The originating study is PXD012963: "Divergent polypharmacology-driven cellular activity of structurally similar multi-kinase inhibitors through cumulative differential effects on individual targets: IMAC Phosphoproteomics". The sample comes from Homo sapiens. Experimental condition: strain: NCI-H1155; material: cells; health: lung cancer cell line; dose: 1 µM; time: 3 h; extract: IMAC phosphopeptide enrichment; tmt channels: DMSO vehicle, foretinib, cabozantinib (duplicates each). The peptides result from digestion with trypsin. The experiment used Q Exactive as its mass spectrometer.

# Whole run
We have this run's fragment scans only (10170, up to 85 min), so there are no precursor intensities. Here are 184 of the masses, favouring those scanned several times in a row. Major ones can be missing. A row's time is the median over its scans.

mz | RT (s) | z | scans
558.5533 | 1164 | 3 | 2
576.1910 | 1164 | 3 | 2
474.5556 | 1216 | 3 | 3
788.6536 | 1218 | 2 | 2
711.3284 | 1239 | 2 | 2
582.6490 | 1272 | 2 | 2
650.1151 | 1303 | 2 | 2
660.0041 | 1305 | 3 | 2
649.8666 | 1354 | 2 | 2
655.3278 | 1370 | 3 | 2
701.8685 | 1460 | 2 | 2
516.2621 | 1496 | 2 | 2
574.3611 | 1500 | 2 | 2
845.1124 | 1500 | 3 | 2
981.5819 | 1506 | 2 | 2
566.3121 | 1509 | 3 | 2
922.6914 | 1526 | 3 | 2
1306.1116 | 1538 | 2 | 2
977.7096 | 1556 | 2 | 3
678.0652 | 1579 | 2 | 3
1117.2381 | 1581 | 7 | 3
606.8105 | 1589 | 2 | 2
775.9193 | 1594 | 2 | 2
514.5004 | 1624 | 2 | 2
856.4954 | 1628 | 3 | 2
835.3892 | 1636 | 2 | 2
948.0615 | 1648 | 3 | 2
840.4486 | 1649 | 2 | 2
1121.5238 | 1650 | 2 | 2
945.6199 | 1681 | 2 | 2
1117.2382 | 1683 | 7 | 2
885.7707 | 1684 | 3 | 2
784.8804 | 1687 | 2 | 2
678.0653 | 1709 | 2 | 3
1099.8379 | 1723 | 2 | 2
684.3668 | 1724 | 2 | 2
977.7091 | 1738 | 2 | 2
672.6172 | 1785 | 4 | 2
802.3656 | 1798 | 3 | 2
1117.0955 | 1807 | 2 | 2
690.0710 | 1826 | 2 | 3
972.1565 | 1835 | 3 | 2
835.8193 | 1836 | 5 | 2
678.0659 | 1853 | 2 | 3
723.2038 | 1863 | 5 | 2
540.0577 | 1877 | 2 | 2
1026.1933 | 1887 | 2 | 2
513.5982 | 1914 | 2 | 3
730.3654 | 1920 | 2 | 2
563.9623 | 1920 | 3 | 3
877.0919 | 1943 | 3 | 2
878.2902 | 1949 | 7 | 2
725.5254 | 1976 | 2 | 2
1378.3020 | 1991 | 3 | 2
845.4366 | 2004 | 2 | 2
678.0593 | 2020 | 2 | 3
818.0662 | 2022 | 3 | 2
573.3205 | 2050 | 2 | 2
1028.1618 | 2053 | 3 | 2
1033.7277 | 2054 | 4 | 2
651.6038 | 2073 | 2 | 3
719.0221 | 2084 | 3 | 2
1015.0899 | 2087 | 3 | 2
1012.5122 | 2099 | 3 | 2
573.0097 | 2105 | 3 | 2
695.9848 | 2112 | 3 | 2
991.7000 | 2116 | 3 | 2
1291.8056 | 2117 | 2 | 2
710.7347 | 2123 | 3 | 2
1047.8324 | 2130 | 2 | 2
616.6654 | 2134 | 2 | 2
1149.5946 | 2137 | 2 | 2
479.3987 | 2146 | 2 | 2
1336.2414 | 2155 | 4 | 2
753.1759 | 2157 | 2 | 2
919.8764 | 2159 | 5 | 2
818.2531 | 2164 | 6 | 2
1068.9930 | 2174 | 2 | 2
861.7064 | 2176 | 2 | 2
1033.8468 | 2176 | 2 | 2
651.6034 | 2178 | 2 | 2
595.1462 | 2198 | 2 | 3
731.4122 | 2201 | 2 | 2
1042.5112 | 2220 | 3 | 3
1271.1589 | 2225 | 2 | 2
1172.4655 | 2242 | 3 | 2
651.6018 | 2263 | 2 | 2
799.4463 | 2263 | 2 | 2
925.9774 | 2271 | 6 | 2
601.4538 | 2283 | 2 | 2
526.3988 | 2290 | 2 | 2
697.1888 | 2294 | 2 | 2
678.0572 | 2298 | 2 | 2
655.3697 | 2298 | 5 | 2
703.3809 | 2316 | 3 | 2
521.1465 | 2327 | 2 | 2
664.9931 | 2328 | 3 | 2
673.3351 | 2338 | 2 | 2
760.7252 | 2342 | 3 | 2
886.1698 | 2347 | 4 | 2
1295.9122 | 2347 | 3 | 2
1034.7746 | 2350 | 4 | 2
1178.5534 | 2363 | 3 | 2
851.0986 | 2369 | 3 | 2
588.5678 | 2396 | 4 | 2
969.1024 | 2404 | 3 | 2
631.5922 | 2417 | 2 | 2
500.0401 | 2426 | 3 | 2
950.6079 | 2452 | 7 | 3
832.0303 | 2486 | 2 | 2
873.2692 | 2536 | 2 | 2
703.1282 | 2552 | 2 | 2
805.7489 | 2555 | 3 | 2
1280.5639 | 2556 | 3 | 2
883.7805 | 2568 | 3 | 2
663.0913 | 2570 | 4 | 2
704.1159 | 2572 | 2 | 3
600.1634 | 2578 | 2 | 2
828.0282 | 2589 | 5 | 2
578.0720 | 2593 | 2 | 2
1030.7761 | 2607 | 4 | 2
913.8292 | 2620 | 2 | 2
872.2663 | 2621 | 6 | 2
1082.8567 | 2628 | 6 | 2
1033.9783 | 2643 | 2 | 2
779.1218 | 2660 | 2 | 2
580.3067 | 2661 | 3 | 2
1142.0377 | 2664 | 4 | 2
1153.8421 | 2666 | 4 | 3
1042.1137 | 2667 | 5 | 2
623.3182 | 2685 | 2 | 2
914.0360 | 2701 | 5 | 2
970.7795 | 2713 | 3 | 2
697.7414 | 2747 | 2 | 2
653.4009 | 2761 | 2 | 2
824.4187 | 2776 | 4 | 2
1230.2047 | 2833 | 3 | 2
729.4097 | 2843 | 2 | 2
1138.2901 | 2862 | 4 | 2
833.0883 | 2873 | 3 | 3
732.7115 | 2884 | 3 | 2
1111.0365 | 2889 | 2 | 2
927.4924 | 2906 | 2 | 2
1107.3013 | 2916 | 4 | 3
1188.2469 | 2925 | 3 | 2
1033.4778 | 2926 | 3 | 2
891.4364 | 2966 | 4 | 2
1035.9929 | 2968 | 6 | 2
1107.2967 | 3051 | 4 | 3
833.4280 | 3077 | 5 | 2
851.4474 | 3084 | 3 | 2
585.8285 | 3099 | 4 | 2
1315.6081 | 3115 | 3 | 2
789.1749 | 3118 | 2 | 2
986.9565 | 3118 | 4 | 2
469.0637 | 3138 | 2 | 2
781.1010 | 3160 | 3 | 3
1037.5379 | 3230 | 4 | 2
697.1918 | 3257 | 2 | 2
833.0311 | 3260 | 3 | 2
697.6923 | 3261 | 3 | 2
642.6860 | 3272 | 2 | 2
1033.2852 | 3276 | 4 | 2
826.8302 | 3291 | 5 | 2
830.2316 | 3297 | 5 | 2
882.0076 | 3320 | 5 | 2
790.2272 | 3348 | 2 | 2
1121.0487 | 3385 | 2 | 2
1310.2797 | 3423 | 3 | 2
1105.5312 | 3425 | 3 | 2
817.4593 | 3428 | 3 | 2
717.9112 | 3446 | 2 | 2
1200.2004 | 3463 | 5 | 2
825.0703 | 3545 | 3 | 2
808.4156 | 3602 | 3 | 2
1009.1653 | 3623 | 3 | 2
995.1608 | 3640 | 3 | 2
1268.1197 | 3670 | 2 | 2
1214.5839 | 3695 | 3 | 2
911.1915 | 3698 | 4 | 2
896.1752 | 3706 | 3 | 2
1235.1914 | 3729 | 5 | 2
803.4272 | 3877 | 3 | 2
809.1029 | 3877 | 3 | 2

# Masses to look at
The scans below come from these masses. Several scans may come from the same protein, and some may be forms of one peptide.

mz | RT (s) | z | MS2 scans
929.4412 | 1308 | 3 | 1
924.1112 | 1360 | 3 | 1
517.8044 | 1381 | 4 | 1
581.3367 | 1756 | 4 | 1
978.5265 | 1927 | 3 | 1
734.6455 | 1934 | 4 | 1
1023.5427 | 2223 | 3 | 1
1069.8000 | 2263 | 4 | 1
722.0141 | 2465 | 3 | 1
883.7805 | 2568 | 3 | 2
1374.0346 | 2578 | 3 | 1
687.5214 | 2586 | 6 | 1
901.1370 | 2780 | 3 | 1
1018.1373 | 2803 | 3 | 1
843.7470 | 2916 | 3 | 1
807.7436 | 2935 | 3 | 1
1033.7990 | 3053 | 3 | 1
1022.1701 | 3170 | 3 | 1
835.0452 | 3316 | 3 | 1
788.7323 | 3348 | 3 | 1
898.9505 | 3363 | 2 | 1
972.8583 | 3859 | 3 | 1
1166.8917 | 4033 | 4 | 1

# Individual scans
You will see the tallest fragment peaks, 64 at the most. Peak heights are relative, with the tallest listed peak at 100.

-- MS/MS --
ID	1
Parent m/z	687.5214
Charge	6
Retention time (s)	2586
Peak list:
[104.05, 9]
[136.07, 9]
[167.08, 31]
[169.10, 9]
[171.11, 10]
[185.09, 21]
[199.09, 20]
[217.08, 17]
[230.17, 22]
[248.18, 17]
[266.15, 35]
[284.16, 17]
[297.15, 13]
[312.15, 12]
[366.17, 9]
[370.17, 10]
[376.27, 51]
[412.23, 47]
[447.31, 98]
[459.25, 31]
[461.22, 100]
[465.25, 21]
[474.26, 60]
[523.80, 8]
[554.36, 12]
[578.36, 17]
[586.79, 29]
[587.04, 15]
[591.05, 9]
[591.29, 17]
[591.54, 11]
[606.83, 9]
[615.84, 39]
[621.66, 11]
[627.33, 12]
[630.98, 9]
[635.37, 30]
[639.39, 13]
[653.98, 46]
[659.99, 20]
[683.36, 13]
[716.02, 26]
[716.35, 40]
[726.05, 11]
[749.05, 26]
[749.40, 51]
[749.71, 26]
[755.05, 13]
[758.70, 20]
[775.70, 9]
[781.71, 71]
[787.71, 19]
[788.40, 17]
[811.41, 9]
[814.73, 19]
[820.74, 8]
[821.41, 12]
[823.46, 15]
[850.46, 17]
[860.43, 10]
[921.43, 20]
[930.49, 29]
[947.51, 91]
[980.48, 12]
Proposed sequence: [+229.1629]-RVS[+79.9663]GPDPK[+229.1629]PGSNC[+57.0215]SPAQSVLSEVPSVPTNGMAK[+229.1629] with an M+2 precursor - 0.65; else [+229.1629]-RVS[+79.9663]GPDPK[+229.1629]PGSN[+0.9840]C[+57.0215]SPAQSVLSEVPSVPTNGMAK[+229.1629] with an M+1 precursor - 0.25; else [+229.1629]-RVS[+79.9663]GPDPK[+229.1629]PGSNC[+57.0215]SPAQ[+0.9840]SVLSEVPSVPTNGMAK[+229.1629] with an M+1 precursor - 0.05
A deamidated peptide is hard to tell from a heavier isotope of the unmodified one.
From: Ubiquitin-like modifier-activating enzyme 1 (UBA1, P22314)
Marked peaks (top candidate): {"immonium M": 104.05, "int SP-18": 167.08, "int PA": 169.10, "int SP": 185.09, "int SE": 217.08, "whole tag": 230.17, "int VPS-18": 266.15, "int VPS": 284.16, "int PAQ": 297.15, "int PTNG": 370.17, "y1": 376.27, "b6-98^2": 412.23, "y2": 447.31, "b8^3": 459.25, "b6^2": 461.22, "y7-18^2": 465.25, "y7^2": 474.26, "y8^2": 523.80, "b3-98": 554.36, "y10-18^2": 606.83, "y10^2": 615.84, "b13^3": 630.98, "y4": 635.37, "b8-98^2": 639.39, "b14^3": 659.99, "b16^3": 716.02, "b16^3 13C": 716.35, "b17^3": 758.70, "b18^3": 787.71, "b5-18": 788.40, "b19^3": 820.74, "b6-98": 823.46, "y6": 850.46, "b6": 921.43, "y7-17": 930.49, "y7": 947.51, "b14-18^2": 980.48}

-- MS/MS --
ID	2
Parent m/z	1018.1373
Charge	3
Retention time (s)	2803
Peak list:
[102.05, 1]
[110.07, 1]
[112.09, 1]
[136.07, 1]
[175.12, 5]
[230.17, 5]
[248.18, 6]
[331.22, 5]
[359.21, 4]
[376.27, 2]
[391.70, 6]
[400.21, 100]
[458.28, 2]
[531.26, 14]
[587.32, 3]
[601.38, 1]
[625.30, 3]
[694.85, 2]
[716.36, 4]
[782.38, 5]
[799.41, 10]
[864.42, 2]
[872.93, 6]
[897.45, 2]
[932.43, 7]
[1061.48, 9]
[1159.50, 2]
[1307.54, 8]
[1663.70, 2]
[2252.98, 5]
Proposed sequence: [+229.1629]-EVEETDEMDQVELVDFDPNQERR with an M+1 precursor - 0.99
From: DnaJ homolog subfamily A member 1 (DNAJA1, P31689)
Marked peaks: {"immonium E": 102.05, "immonium R-17": 112.09, "y1": 175.12, "whole tag": 230.17, "y2": 331.22, "b1": 359.21, "y6-17^2": 391.70, "y6^2": 400.21, "b2": 458.28, "y8^2": 531.26, "b3": 587.32, "int PNQER": 625.30, "y11^2": 694.85, "b4": 716.36, "y6-17": 782.38, "y6": 799.41, "y14-17^2": 864.42, "y14^2": 872.93, "b6": 932.43, "b7": 1061.48, "y9-17": 1159.50, "b9": 1307.54, "b12": 1663.70, "b17": 2252.98}

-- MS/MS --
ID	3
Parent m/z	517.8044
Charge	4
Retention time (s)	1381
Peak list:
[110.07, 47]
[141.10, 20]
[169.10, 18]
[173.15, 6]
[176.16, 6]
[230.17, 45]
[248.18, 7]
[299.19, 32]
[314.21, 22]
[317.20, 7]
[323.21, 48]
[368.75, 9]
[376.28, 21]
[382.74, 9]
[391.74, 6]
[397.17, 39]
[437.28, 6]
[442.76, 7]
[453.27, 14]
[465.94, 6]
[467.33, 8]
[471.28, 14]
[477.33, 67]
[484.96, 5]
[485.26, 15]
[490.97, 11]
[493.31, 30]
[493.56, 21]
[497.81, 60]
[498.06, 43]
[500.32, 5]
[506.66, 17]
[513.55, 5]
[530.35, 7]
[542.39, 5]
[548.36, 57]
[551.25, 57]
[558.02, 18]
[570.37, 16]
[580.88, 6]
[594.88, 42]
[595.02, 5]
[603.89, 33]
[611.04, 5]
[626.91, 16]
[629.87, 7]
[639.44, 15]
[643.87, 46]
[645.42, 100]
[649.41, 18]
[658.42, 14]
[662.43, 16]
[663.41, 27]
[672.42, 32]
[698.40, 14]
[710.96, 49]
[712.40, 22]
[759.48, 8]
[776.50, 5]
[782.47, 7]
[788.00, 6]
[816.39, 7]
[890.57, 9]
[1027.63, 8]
Proposed sequence: [+229.1629]-S[+79.9663]PGPPALK[+229.1629]HPATK[+229.1629] - 0.99
From: Interferon regulatory factor 2-binding protein 1 (IRF2BP1, Q8IU81)
Marked peaks: {"immonium H": 110.07, "int PA-28": 141.10, "int PA": 169.10, "whole tag": 230.17, "y4-18^2": 314.21, "y4^2": 323.21, "y1": 376.28, "y5-18^2": 382.74, "y5^2": 391.74, "b1": 397.17, "b3-98": 453.27, "y2": 477.33, "parent-98^4": 493.31, "parent-98^4 13C": 493.56, "y10^3": 506.66, "parent-17^4": 513.55, "y3-18": 530.35, "int ALK[+229.1629]": 542.39, "y3": 548.36, "b3": 551.25, "y12^3": 558.02, "y6^2": 570.37, "b8-98^2": 594.88, "y7^2": 626.91, "int PALK[+229.1629]": 639.44, "b8^2": 643.87, "y4": 645.42, "y8^2": 662.43, "b9-98^2": 663.41, "y9^2": 710.96, "b9^2": 712.40, "y10^2": 759.48, "int PALK[+229.1629]H": 776.50, "y5": 782.47, "y11^2": 788.00, "b6": 816.39}

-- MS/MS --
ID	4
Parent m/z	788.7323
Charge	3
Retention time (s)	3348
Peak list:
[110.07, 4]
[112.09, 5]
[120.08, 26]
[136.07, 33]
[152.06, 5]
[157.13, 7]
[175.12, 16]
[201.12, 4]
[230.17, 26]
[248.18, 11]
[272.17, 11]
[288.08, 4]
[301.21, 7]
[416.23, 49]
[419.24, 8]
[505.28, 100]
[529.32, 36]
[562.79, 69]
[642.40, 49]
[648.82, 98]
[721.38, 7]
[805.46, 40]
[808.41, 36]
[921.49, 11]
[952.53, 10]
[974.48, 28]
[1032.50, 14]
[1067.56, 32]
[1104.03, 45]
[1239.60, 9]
Proposed sequence: [+229.1629]-ADILYFDGDDAISYRFPR with an M+1 precursor - 0.99
From: Contactin-associated protein 1 (CNTNAP1, P78357)
Marked peaks: {"immonium R-17": 112.09, "immonium F": 120.08, "immonium Y": 136.07, "y1": 175.12, "int IS": 201.12, "whole tag": 230.17, "y2": 272.17, "int DGD": 288.08, "b1": 301.21, "b2": 416.23, "y3": 419.24, "y8^2": 505.28, "b3": 529.32, "y9^2": 562.79, "b4": 642.40, "y11^2": 648.82, "y5-17": 721.38, "b5": 805.46, "y6-17": 808.41, "y7-17": 921.49, "b6": 952.53, "y16^2": 974.48, "b7": 1067.56, "b9": 1239.60}

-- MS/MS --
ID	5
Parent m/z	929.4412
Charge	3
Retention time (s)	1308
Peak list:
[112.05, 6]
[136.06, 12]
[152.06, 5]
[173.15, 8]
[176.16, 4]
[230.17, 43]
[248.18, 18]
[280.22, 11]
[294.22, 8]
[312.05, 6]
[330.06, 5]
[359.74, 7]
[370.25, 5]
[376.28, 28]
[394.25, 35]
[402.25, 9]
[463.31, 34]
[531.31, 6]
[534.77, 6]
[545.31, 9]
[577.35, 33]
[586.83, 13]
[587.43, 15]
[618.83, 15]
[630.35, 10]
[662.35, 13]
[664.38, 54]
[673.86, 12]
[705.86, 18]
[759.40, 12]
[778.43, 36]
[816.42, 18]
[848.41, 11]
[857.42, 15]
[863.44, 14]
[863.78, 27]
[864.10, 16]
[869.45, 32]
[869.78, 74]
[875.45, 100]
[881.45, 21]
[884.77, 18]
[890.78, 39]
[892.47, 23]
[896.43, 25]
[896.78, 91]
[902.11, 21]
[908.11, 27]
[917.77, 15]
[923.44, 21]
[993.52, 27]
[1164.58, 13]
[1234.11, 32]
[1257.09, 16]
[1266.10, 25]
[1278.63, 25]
Proposed sequence: [+229.1629]-K[+229.1629]MS[+79.9663]GGSTM[+15.9949]SSGGGNTNNSNSK[+229.1629] - 0.65; else [+229.1629]-K[+229.1629]MSGGS[+79.9663]TM[+15.9949]SSGGGNTNNSNSK[+229.1629] - 0.20; else [+229.1629]-K[+229.1629]MSGGST[+79.9663]M[+15.9949]SSGGGNTNNSNSK[+229.1629] - 0.10
The doubt is over which residue is modified.
From: LIM domain-binding protein 1 (LDB1, Q86U70)
Marked peaks (top candidate): {"whole tag": 230.17, "b1^2": 294.22, "b2^2": 359.74, "y1": 376.28, "b3-98^2": 394.25, "y2": 463.31, "b6-18^2": 534.77, "b7-98^2": 545.31, "y3": 577.35, "b1": 587.43, "b8-98^2": 618.83, "b9-98^2": 662.35, "y4": 664.38, "b10-98^2": 705.86, "y5": 778.43, "b14-98^2": 848.41, "y6-17": 875.45, "y6": 892.47, "parent-98^3": 896.78, "parent-64^3": 908.11, "parent-18^3": 923.44, "y7": 993.52, "y9": 1164.58, "y11": 1278.63}

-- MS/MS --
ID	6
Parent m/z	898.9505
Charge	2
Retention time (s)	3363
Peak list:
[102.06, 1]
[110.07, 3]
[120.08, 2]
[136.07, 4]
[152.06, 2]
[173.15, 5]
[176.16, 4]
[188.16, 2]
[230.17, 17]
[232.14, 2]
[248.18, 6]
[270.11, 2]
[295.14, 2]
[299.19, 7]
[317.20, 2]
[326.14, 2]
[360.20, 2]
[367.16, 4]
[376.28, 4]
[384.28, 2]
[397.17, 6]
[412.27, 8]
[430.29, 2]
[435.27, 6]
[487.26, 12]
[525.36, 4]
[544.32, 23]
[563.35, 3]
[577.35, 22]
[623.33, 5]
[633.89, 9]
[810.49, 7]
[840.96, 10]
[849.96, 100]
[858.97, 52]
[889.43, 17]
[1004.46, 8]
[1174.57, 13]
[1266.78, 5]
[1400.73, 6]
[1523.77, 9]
Proposed sequence: [+229.1629]-S[+79.9663]LLGIDTEDAIQGR - 0.99
From: Centromere protein F (CENPF, P49454)
Marked peaks: {"immonium E": 102.06, "y3": 360.20, "b1": 397.17, "b2-98": 412.27, "b3-98": 525.36, "y5": 544.32, "b3": 623.33, "b6-98": 810.49, "parent-98^2": 849.96, "y8": 889.43, "y9": 1004.46, "y11": 1174.57, "y13": 1400.73}

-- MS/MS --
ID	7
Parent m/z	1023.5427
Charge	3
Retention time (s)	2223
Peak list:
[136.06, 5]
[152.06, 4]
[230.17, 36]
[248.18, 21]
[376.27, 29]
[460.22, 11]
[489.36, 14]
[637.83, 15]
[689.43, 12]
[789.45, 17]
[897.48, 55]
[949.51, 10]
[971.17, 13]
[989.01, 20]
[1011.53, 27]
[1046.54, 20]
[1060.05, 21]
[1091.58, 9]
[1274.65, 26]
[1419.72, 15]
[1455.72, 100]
Proposed sequence: [+229.1629]-DDNK[+229.1629]DIDSEK[+229.1629]EAAMEAEIK[+229.1629] with an M+1 precursor - 0.99
From: Transcription elongation regulator 1 (TCERG1, O14776)
Marked peaks: {"whole tag": 230.17, "y1": 376.27, "b2": 460.22, "y2": 489.36, "b7^2": 637.83, "y4": 689.43, "y10^2": 789.45, "y12^2": 897.48, "y6": 949.51, "b11^2": 989.01, "y14^2": 1011.53, "b5": 1046.54, "b13^2": 1060.05, "b7": 1274.65}

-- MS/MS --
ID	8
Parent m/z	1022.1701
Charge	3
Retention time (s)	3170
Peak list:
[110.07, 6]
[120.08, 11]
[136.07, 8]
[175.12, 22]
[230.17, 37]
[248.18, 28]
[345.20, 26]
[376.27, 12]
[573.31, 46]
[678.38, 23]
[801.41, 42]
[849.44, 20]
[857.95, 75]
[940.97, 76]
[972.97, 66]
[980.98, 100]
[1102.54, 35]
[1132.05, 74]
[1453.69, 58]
Proposed sequence: [+229.1629]-DIDLDSVDMDETEREVEYFK[+229.1629]R with an M+2 precursor - 0.90
From: Protein FAM193A (FAM193A, P78312)
Marked peaks: {"immonium F": 120.08, "immonium Y": 136.07, "y1": 175.12, "whole tag": 230.17, "b1": 345.20, "b3": 573.31, "y8^2": 678.38, "b5": 801.41, "y11-17^2": 849.44, "y11^2": 857.95, "y13^2": 980.98, "b8": 1102.54}

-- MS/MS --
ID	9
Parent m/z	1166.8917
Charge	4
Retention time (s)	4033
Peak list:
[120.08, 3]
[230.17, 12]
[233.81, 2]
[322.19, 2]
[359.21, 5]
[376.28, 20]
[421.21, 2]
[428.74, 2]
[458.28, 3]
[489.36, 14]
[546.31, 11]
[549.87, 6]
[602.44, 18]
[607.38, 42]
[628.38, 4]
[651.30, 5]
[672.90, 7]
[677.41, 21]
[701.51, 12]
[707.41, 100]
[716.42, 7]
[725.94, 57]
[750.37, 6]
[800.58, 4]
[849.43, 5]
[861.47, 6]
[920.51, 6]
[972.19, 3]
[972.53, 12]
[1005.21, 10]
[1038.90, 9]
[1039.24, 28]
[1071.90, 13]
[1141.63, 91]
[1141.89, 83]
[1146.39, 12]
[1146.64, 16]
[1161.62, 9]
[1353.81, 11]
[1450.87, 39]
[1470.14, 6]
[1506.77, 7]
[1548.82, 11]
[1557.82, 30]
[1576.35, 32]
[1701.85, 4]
Proposed sequence: [+229.1629]-EVGLLK[+229.1629]DMS[+79.9663]PLSETEMALGK[+229.1629]DVTPPPETEVVLIK[+229.1629] with an M+2 precursor - 0.95
From: Microtubule-associated protein 4 (MAP4, P27816)
Marked peaks: {"whole tag": 230.17, "b1": 359.21, "y1": 376.28, "int PPPE": 421.21, "b2": 458.28, "y2": 489.36, "b6^2": 549.87, "y3": 602.44, "b7^2": 607.38, "b4": 628.38, "int PPPETE": 651.30, "b8^2": 672.90, "y10^2": 677.41, "y4": 701.51, "b9-98^2": 707.41, "y11^2": 725.94, "y5": 800.58, "b11^2": 861.47, "b13-98^2": 920.51, "parent-98^4": 1141.89, "y10": 1353.81, "y11": 1450.87, "b21^2": 1506.77}

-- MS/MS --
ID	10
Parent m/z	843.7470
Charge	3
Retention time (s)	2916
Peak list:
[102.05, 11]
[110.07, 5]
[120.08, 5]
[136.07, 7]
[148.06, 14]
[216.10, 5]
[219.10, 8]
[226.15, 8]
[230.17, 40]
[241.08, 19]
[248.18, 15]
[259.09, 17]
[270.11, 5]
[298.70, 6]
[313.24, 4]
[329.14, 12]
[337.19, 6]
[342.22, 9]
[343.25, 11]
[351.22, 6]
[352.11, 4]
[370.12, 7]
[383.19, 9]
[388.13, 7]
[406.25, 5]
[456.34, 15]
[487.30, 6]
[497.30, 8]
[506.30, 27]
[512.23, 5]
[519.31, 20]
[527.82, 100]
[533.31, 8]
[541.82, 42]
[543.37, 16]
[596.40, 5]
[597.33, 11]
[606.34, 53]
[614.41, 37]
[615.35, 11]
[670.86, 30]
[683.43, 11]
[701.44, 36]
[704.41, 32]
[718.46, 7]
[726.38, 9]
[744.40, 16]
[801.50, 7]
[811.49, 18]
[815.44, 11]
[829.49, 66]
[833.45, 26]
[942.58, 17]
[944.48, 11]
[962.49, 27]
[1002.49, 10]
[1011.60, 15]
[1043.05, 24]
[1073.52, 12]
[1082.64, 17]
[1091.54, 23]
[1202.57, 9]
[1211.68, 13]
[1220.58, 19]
Proposed sequence: [+229.1629]-LLSASQLS[+79.9663]AEEEEEK[+229.1629]QAE - 0.99
From: Homeobox protein Hox-B6 (HOXB6, P17509)
Marked peaks: {"immonium E": 102.05, "y1": 148.06, "int SQ": 216.10, "y2": 219.10, "whole tag": 230.17, "int EE-18": 241.08, "int EE": 259.09, "y3-18": 329.14, "b1": 343.25, "int EEE-18": 370.12, "int EEE": 388.13, "b2": 456.34, "int EK[+229.1629]": 487.30, "b3": 543.37, "b4-18": 596.40, "b4": 614.41, "b5-18": 683.43, "b5": 701.44, "y4": 704.41, "int EEK[+229.1629]Q": 744.40, "a6": 801.50, "b6-18": 811.49, "y5-18": 815.44, "b6": 829.49, "y5": 833.45, "b7": 942.58, "y6-18": 944.48, "y6": 962.49, "b8-98": 1011.60, "b15-98^2": 1043.05, "y7-18": 1073.52, "b9-98": 1082.64, "y7": 1091.54, "y8-18": 1202.57, "b10-98": 1211.68, "y8": 1220.58}

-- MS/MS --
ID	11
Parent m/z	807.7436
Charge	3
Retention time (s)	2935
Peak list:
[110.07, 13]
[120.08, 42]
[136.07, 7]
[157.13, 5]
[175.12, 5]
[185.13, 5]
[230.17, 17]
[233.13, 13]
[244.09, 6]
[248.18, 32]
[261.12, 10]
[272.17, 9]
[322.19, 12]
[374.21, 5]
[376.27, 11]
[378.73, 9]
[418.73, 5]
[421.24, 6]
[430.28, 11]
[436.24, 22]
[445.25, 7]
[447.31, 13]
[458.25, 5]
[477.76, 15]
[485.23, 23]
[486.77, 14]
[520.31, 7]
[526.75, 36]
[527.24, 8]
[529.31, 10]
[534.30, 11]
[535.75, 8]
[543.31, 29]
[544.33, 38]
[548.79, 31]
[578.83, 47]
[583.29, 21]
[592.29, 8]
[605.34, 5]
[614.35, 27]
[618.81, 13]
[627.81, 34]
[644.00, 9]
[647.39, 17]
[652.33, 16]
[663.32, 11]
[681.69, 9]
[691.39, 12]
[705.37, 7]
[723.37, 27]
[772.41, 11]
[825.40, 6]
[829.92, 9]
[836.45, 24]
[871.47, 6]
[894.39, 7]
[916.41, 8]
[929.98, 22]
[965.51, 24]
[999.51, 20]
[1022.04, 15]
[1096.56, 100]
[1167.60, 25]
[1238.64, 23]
Proposed sequence: [+229.1629]-RTSS[+79.9663]LDTLAAPYLAGHWPR - 0.50; else [+229.1629]-RTS[+79.9663]SLDTLAAPYLAGHWPR - 0.30; else [+229.1629]-RT[+79.9663]SSLDTLAAPYLAGHWPR - 0.15
The doubt is over which residue is modified.
From: Protein FAM117B (FAM117B, Q6P1L5)
Marked peaks (top candidate): {"immonium H": 110.07, "int LA-28": 157.13, "y1": 175.12, "int LA": 185.13, "whole tag": 230.17, "int PY-28": 233.13, "int PY": 261.12, "y2": 272.17, "b4-98^2": 322.19, "int PYL": 374.21, "b5-98^2": 378.73, "y7^2": 418.73, "b6-98^2": 436.24, "y3": 458.25, "b6^2": 485.23, "b7-98^2": 486.77, "b7-18^2": 526.75, "b7-17^2": 527.24, "b7^2": 535.75, "b8-98^2": 543.31, "y9^2": 548.79, "b9-98^2": 578.83, "b8-18^2": 583.29, "b8^2": 592.29, "b10-98^2": 614.35, "b9-18^2": 618.81, "b9^2": 627.81, "y5": 652.33, "y6": 723.37, "y7": 836.45, "b6-98": 871.47, "y8": 999.51, "y9": 1096.56, "y10": 1167.60, "y11": 1238.64}

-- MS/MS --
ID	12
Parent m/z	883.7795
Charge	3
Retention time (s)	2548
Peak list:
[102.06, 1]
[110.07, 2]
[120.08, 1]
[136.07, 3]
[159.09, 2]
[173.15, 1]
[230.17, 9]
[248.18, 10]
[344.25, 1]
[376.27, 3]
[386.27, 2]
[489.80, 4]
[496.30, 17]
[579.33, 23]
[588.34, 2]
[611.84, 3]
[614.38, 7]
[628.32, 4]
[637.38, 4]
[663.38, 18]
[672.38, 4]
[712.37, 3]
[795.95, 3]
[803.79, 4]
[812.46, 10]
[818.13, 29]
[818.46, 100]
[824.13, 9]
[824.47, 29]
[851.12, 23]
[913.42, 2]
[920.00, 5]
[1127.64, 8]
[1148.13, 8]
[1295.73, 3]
Proposed sequence: [+229.1629]-RIDFTPVS[+79.9663]PAPS[+79.9663]PTRGFGK[+229.1629] with an M+1 precursor - 0.60; else [+229.1629]-RIDFT[+79.9663]PVSPAPS[+79.9663]PTRGFGK[+229.1629] with an M+1 precursor - 0.30
The doubt is over which residue is modified.
From: PABIR family member 2 (PABIR2, Q7Z309)
Marked peaks (top candidate): {"immonium F": 120.08, "whole tag": 230.17, "y1": 376.27, "b1": 386.27, "y7^2": 496.30, "y9-98^2": 579.33, "b3": 614.38, "y9^2": 628.32, "y4": 637.38, "y11-98^2": 663.38, "y11^2": 712.37, "b8-98": 1127.64, "b10-98": 1295.73}

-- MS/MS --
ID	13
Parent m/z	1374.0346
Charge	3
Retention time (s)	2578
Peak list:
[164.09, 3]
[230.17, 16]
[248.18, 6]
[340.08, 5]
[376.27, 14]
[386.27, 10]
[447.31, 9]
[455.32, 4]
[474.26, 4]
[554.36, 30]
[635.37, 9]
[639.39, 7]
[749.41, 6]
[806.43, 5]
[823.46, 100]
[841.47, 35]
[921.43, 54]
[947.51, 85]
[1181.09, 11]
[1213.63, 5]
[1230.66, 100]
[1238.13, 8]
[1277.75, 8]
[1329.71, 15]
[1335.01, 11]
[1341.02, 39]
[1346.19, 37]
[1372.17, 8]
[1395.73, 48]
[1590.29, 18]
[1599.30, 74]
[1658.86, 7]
Proposed sequence: [+229.1629]-RVS[+79.9663]GPDPK[+229.1629]PGSNC[+57.0215]SPAQSVLSEVPSVPTNGMAK[+229.1629] with an M+2 precursor - 0.80
From: Ubiquitin-like modifier-activating enzyme 1 (UBA1, P22314), if the peptide is right
Marked peaks: {"whole tag": 230.17, "y1": 376.27, "b1": 386.27, "y2": 447.31, "int PK[+229.1629]": 455.32, "y7^2": 474.26, "b3-98": 554.36, "y4": 635.37, "b8-98^2": 639.39, "y5": 749.41, "b6-98": 823.46, "b6": 921.43, "y7": 947.51, "y10-17": 1213.63, "y10": 1230.66, "b22-98^2": 1346.19, "y25^2": 1372.17, "b23-98^2": 1395.73}

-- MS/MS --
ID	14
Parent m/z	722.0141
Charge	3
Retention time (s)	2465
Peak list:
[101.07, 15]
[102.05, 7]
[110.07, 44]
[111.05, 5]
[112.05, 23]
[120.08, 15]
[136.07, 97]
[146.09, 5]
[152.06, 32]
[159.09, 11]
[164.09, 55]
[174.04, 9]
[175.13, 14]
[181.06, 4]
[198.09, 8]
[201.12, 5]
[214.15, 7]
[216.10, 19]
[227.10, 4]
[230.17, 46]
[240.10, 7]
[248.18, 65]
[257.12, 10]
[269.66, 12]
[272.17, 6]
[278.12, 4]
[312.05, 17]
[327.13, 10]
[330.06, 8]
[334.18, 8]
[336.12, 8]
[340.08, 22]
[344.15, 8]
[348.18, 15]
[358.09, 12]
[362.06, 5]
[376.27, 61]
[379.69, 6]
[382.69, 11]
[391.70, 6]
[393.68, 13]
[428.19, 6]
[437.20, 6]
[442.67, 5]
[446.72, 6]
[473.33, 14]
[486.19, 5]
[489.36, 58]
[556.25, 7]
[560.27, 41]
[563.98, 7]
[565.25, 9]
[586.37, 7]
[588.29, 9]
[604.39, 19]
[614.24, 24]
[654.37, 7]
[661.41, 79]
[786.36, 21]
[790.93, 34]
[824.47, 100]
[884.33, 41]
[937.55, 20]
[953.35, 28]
Proposed sequence: [+229.1629]-TC[+57.0215]S[+79.9663]PESQQIYGDIK[+229.1629] - 0.90; else [+229.1629]-T[+79.9663]C[+57.0215]SPESQQIYGDIK[+229.1629] - 0.05
The doubt is over which residue is modified.
From: FLYWCH-type zinc finger-containing protein 1 (FLYWCH1, Q4VC44)
Marked peaks (top candidate): {"immonium Q": 101.07, "immonium E": 102.05, "whole tag": 230.17, "int YGD": 336.12, "int SQQ": 344.15, "y1": 376.27, "y2": 489.36, "b3-98": 560.27, "y3-18": 586.37, "y3": 604.39, "y4": 661.41, "b5-98": 786.36, "y5": 824.47, "b5": 884.33, "y6": 937.55, "b6-18": 953.35}

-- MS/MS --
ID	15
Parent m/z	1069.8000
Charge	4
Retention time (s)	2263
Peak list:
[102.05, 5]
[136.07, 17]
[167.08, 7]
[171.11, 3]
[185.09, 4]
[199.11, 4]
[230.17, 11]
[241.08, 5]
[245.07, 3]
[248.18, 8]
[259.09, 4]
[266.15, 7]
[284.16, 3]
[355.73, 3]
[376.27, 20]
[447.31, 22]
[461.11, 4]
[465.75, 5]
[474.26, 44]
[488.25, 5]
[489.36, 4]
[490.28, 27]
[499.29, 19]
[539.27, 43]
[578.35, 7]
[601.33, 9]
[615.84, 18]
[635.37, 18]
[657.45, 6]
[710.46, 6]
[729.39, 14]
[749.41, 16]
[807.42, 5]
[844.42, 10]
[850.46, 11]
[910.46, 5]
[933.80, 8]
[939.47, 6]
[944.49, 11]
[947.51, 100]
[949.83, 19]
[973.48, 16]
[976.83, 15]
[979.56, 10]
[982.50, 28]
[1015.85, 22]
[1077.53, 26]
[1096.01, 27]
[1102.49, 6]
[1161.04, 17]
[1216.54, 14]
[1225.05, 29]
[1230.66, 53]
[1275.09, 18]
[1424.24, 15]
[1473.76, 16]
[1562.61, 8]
Proposed sequence: [+229.1629]-RRVS[+79.9663]GPDPK[+229.1629]PGSN[+0.9840]C[+57.0215]SPAQSVLSEVPSVPTNGMAK[+229.1629] with an M+1 precursor - 0.65; else [+229.1629]-RRVS[+79.9663]GPDPK[+229.1629]PGSNC[+57.0215]SPAQSVLSEVPSVPTNGMAK[+229.1629] with an M+2 precursor - 0.25
A deamidated peptide is hard to tell from a heavier isotope of the unmodified one.
From: Ubiquitin-like modifier-activating enzyme 1 (UBA1, P22314)
Marked peaks (top candidate): {"immonium E": 102.05, "int SP-18": 167.08, "int PT-28": 171.11, "int SP": 185.09, "int PT": 199.11, "whole tag": 230.17, "int VPS-18": 266.15, "int VPS": 284.16, "b4-98^2": 355.73, "y1": 376.27, "y2": 447.31, "y7-17^2": 465.75, "y7^2": 474.26, "b7-98^2": 490.28, "b7^2": 539.27, "y3": 578.35, "y10^2": 615.84, "y4": 635.37, "b4-98": 710.46, "y5": 749.41, "y6": 850.46, "b13^2": 944.49, "y7": 947.51, "b7-98": 979.56, "b7": 1077.53, "y10": 1230.66}

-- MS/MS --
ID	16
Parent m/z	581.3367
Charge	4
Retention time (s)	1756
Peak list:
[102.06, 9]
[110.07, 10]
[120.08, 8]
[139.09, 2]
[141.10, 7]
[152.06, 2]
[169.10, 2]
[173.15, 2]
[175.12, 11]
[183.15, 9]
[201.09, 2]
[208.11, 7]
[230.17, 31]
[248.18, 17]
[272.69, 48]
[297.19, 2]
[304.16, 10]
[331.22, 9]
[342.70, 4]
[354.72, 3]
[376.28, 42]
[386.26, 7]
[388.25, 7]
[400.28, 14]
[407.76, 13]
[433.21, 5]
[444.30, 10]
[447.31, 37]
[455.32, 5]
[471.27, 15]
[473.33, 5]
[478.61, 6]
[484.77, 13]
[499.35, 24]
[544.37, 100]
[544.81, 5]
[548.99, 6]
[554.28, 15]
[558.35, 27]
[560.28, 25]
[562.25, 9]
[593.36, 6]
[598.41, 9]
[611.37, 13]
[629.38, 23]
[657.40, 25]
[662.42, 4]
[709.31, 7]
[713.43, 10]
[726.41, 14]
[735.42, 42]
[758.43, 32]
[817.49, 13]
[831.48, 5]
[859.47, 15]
Proposed sequence: [+229.1629]-TLNAETPK[+229.1629]SS[+79.9663]PLPAK[+229.1629] with an M+1 precursor - 0.85; else [+229.1629]-TLNAETPK[+229.1629]S[+79.9663]SPLPAK[+229.1629] with an M+1 precursor - 0.15
The doubt is over which residue is modified.
From: 7SK snRNA methylphosphate capping enzyme (MEPCE, Q7L2J0)
Marked peaks (top candidate): {"immonium E": 102.06, "int PA-28": 141.10, "int PA": 169.10, "int AE": 201.09, "whole tag": 230.17, "y3^2": 272.69, "b1": 331.22, "y1": 376.28, "b2": 444.30, "y2": 447.31, "int PK[+229.1629]": 455.32, "y3": 544.37, "b3": 558.35, "b4-18": 611.37, "b4": 629.38, "b8^2": 657.40, "b10-98^2": 735.42, "b5": 758.43, "a6": 831.48, "b6": 859.47}

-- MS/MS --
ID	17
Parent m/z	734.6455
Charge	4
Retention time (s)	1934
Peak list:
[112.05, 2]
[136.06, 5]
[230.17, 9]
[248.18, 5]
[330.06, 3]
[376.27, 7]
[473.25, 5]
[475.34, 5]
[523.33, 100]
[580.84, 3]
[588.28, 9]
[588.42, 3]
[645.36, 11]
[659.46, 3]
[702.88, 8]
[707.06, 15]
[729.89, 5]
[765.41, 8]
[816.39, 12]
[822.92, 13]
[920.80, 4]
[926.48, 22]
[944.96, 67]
Proposed sequence: [+229.1629]-QDDIDLQK[+229.1629]DDEDTREALVK[+229.1629] with an M+2 precursor - 0.99
From: Telomeric repeat-binding factor 2-interacting protein 1 (TERF2IP, Q9NYB0)
Marked peaks: {"whole tag": 230.17, "y1": 376.27, "b2": 473.25, "y2": 475.34, "y7^2": 523.33, "y8^2": 580.84, "b3": 588.28, "y3": 588.42, "y9^2": 645.36, "y4": 659.46, "y10^2": 702.88, "parent-17^4": 729.89, "b9^2": 765.41, "b5": 816.39, "b10^2": 822.92, "b12^2": 944.96}

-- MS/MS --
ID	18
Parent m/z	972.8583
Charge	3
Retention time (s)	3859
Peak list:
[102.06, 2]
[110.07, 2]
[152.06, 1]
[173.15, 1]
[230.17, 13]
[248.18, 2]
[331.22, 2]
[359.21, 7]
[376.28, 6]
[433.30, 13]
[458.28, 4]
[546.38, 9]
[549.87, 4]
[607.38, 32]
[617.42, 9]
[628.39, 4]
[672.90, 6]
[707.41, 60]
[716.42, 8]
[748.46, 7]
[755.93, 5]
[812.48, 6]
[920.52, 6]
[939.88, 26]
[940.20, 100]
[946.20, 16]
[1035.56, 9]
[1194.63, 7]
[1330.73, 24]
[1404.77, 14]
Proposed sequence: [+229.1629]-EVGLLK[+229.1629]DMS[+79.9663]PLSETEMALGK[+229.1629] with an M+1 precursor - 0.99
From: Microtubule-associated protein 4 (MAP4, P27816)
Marked peaks: {"immonium E": 102.06, "whole tag": 230.17, "a1": 331.22, "b1": 359.21, "y1": 376.28, "y2": 433.30, "b2": 458.28, "y3": 546.38, "b6^2": 549.87, "b7^2": 607.38, "y4": 617.42, "b4": 628.39, "b8^2": 672.90, "b9-98^2": 707.41, "y5": 748.46, "b10-98^2": 755.93, "b11-98^2": 812.48, "b13-98^2": 920.52, "b15-98^2": 1035.56, "y9": 1194.63, "y11": 1404.77}

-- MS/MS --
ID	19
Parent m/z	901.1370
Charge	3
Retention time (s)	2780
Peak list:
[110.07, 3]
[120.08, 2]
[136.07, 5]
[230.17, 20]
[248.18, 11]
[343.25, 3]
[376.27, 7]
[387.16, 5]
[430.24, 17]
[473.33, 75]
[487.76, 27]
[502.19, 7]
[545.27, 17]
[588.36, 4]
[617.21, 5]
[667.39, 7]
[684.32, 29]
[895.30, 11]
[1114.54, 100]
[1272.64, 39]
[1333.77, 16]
Proposed sequence: [+229.1629]-LK[+229.1629]EFLEDYDDDRDDPK[+229.1629] with an M+1 precursor - 0.99
From: RNA-binding protein 25 (RBM25, P49756)
Marked peaks: {"immonium F": 120.08, "whole tag": 230.17, "b1": 343.25, "y1": 376.27, "int DDR": 387.16, "y5^2": 430.24, "y2": 473.33, "y6^2": 487.76, "int DDDR": 502.19, "y7^2": 545.27, "y3": 588.36, "b7^2": 667.39, "y9^2": 684.32, "b14^2": 1114.54, "b7": 1333.77}

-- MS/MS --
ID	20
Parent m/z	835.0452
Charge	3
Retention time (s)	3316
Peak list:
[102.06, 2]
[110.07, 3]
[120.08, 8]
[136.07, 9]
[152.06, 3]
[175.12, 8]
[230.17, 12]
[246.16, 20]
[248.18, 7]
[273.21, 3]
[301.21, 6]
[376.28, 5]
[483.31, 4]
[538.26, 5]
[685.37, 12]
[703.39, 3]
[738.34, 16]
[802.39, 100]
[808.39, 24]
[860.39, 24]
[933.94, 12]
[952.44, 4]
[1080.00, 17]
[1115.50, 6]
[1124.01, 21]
Proposed sequence: [+229.1629]-AIS[+79.9663]SDMFFGREVDAEYEAR with an M+1 precursor - 0.65; else [+229.1629]-AISS[+79.9663]DMFFGREVDAEYEAR with an M+1 precursor - 0.20
The doubt is over which residue is modified.
From: ADP-ribosylation factor GTPase-activating protein 2 (ARFGAP2, Q8N6H7)
Marked peaks (top candidate): {"immonium E": 102.06, "immonium F": 120.08, "immonium Y": 136.07, "y1": 175.12, "whole tag": 230.17, "y2": 246.16, "a1": 273.21, "b1": 301.21, "b3-98": 483.31, "y4": 538.26, "b5-98": 685.37, "y6": 738.34, "y14^2": 860.39, "b15-98^2": 933.94, "y8": 952.44, "b17-98^2": 1080.00}

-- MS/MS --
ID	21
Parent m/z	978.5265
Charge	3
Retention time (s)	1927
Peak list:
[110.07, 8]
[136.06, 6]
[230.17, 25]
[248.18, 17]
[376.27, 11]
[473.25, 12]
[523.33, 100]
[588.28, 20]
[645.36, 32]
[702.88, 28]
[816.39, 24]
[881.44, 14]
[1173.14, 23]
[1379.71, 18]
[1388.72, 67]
Proposed sequence: [+229.1629]-QDDIDLQK[+229.1629]DDEDTREALVK[+229.1629] - 0.90
From: Telomeric repeat-binding factor 2-interacting protein 1 (TERF2IP, Q9NYB0)
Marked peaks: {"whole tag": 230.17, "y1": 376.27, "b2": 473.25, "y7^2": 523.33, "b3": 588.28, "y9^2": 645.36, "y10^2": 702.88, "b5": 816.39}

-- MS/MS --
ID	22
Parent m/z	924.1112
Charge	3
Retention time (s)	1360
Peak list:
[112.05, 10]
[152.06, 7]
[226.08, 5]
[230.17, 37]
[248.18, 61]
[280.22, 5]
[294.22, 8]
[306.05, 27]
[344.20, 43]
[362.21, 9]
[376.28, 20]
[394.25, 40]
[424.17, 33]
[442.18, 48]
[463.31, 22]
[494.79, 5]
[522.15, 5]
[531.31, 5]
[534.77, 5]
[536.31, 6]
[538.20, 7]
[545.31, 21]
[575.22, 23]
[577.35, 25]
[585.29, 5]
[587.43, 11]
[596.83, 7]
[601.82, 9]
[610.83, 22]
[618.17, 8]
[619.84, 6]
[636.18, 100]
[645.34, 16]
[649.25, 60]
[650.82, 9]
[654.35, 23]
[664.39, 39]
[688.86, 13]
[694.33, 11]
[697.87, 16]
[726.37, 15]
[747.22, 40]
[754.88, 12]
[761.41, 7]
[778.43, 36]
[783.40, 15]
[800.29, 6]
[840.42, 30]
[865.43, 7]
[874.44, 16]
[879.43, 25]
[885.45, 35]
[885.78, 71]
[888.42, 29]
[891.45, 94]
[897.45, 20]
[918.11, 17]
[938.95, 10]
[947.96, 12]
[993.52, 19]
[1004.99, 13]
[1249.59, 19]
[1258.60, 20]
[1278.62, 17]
Proposed sequence: [+229.1629]-K[+229.1629]MS[+79.9663]GGSTMSSGGGNTNNSNSK[+229.1629] - 0.80; else [+229.1629]-K[+229.1629]MSGGS[+79.9663]TMSSGGGNTNNSNSK[+229.1629] - 0.15
The doubt is over which residue is modified.
From: LIM domain-binding protein 1 (LDB1, Q86U70)
Marked peaks (top candidate): {"whole tag": 230.17, "b1^2": 294.22, "y1": 376.28, "b3-98^2": 394.25, "y2": 463.31, "b6-98^2": 494.79, "b6-18^2": 534.77, "b7-98^2": 545.31, "y3": 577.35, "b7-18^2": 585.29, "b1": 587.43, "b8-98^2": 610.83, "b8-18^2": 650.82, "b9-98^2": 654.35, "y4": 664.39, "b9-18^2": 694.33, "b10-98^2": 697.87, "b11-98^2": 726.37, "b12-98^2": 754.88, "y5-17": 761.41, "y5": 778.43, "b13-98^2": 783.40, "b14-98^2": 840.42, "parent-98^3": 891.45, "parent-18^3": 918.11, "b16-98^2": 947.96, "y7": 993.52, "b17-98^2": 1004.99, "y11": 1278.62}

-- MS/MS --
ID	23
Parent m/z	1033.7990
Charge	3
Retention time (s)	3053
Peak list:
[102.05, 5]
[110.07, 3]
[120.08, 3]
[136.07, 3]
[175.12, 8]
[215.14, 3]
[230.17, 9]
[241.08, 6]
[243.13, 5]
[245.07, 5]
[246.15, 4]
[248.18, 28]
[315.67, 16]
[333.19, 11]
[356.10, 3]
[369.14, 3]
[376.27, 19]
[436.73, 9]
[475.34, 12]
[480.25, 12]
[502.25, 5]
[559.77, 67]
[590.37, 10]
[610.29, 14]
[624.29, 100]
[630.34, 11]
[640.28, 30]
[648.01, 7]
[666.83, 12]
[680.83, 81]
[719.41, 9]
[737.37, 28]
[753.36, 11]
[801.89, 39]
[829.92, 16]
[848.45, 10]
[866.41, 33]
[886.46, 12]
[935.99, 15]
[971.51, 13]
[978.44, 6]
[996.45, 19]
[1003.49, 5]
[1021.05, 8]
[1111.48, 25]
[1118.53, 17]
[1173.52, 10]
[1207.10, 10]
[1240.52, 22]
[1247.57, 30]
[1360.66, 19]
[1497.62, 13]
Proposed sequence: [+229.1629]-REDIEMDEIIEEQEDENIC[+57.0215]FSAR - 0.99
From: Condensin-2 complex subunit D3 (NCAPD3, P42695)
Marked peaks: {"immonium E": 102.05, "immonium F": 120.08, "y1": 175.12, "int IE-28": 215.14, "whole tag": 230.17, "int IE": 243.13, "int ED": 245.07, "y2": 246.15, "b3^2": 315.67, "y3": 333.19, "b5^2": 436.73, "y4": 480.25, "b6^2": 502.25, "b7^2": 559.77, "b8^2": 624.29, "b3": 630.34, "y5": 640.28, "b9^2": 680.83, "b10^2": 737.37, "y6": 753.36, "b11^2": 801.89, "b12^2": 866.41, "y8-18": 978.44, "y8": 996.45, "b6": 1003.49, "y9": 1111.48, "b7": 1118.53, "y10": 1240.52, "b8": 1247.57, "b9": 1360.66, "y12": 1497.62}

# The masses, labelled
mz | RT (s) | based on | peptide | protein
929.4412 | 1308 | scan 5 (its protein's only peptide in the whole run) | [+229.1629]-K[+229.1629]MS[+79.9663]GGSTM[+15.9949]SSGGGNTNNSNSK[+229.1629] (site uncertain) | LDB1 (rests on one peptide)
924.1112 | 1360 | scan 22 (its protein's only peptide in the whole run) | [+229.1629]-K[+229.1629]MS[+79.9663]GGSTMSSGGGNTNNSNSK[+229.1629] (site uncertain) | LDB1 (rests on one peptide)
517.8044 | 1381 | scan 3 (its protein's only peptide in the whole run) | [+229.1629]-S[+79.9663]PGPPALK[+229.1629]HPATK[+229.1629] | IRF2BP1 (rests on one peptide)
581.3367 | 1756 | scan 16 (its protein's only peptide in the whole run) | [+229.1629]-TLNAETPK[+229.1629]SS[+79.9663]PLPAK[+229.1629] with an M+1 precursor (site uncertain) | MEPCE (rests on one peptide)
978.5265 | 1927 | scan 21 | [+229.1629]-QDDIDLQK[+229.1629]DDEDTREALVK[+229.1629] | TERF2IP
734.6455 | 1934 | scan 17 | [+229.1629]-QDDIDLQK[+229.1629]DDEDTREALVK[+229.1629] with an M+2 precursor | TERF2IP
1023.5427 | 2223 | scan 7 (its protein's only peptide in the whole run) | [+229.1629]-DDNK[+229.1629]DIDSEK[+229.1629]EAAMEAEIK[+229.1629] with an M+1 precursor | TCERG1 (rests on one peptide)
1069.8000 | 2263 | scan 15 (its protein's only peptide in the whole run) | [+229.1629]-RRVS[+79.9663]GPDPK[+229.1629]PGSN[+0.9840]C[+57.0215]SPAQSVLSEVPSVPTNGMAK[+229.1629] with an M+1 precursor (uncertain) | UBA1 (rests on one peptide)
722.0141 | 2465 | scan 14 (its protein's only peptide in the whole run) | [+229.1629]-TC[+57.0215]S[+79.9663]PESQQIYGDIK[+229.1629] (site uncertain) | FLYWCH1 (rests on one peptide)
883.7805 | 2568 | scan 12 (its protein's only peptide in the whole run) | [+229.1629]-RIDFTPVS[+79.9663]PAPS[+79.9663]PTRGFGK[+229.1629] with an M+1 precursor (site uncertain) | PABIR2 (rests on one peptide)
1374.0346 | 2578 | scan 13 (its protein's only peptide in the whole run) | [+229.1629]-RVS[+79.9663]GPDPK[+229.1629]PGSNC[+57.0215]SPAQSVLSEVPSVPTNGMAK[+229.1629] with an M+2 precursor (uncertain) | UBA1, if the peptide is right (rests on one peptide)
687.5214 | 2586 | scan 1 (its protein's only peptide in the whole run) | [+229.1629]-RVS[+79.9663]GPDPK[+229.1629]PGSNC[+57.0215]SPAQSVLSEVPSVPTNGMAK[+229.1629] with an M+2 precursor (uncertain) | UBA1 (rests on one peptide)
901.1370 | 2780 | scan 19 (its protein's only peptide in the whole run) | [+229.1629]-LK[+229.1629]EFLEDYDDDRDDPK[+229.1629] with an M+1 precursor | RBM25 (rests on one peptide)
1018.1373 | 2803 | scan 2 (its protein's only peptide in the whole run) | [+229.1629]-EVEETDEMDQVELVDFDPNQERR with an M+1 precursor | DNAJA1 (rests on one peptide)
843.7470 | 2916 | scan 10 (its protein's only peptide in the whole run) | [+229.1629]-LLSASQLS[+79.9663]AEEEEEK[+229.1629]QAE | HOXB6 (rests on one peptide)
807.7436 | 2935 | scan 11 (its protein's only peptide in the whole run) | [+229.1629]-RTSS[+79.9663]LDTLAAPYLAGHWPR (site uncertain) | FAM117B (rests on one peptide)
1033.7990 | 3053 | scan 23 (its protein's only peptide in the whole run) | [+229.1629]-REDIEMDEIIEEQEDENIC[+57.0215]FSAR | NCAPD3 (rests on one peptide)
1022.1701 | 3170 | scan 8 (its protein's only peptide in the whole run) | [+229.1629]-DIDLDSVDMDETEREVEYFK[+229.1629]R with an M+2 precursor | FAM193A (rests on one peptide)
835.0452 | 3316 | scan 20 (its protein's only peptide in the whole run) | [+229.1629]-AIS[+79.9663]SDMFFGREVDAEYEAR with an M+1 precursor (site uncertain) | ARFGAP2 (rests on one peptide)
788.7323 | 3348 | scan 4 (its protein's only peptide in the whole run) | [+229.1629]-ADILYFDGDDAISYRFPR with an M+1 precursor | CNTNAP1 (rests on one peptide)
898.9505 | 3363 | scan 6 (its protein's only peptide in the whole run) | [+229.1629]-S[+79.9663]LLGIDTEDAIQGR | CENPF (rests on one peptide)
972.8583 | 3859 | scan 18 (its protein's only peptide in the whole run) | [+229.1629]-EVGLLK[+229.1629]DMS[+79.9663]PLSETEMALGK[+229.1629] with an M+1 precursor | MAP4 (rests on one peptide)
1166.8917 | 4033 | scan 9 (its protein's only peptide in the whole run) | [+229.1629]-EVGLLK[+229.1629]DMS[+79.9663]PLSETEMALGK[+229.1629]DVTPPPETEVVLIK[+229.1629] with an M+2 precursor | MAP4 (rests on one peptide)

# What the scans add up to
- Scans 1 and 15: 2 peptides of Ubiquitin-like modifier-activating enzyme 1 (UBA1, P22314). These scans cover residues 10-43 of its 1058 residues. Scan 13 may belong here too.
- Scans 9 and 18: 2 peptides of Microtubule-associated protein 4 (MAP4, P27816). These scans cover residues 499-532 of its 1152 residues.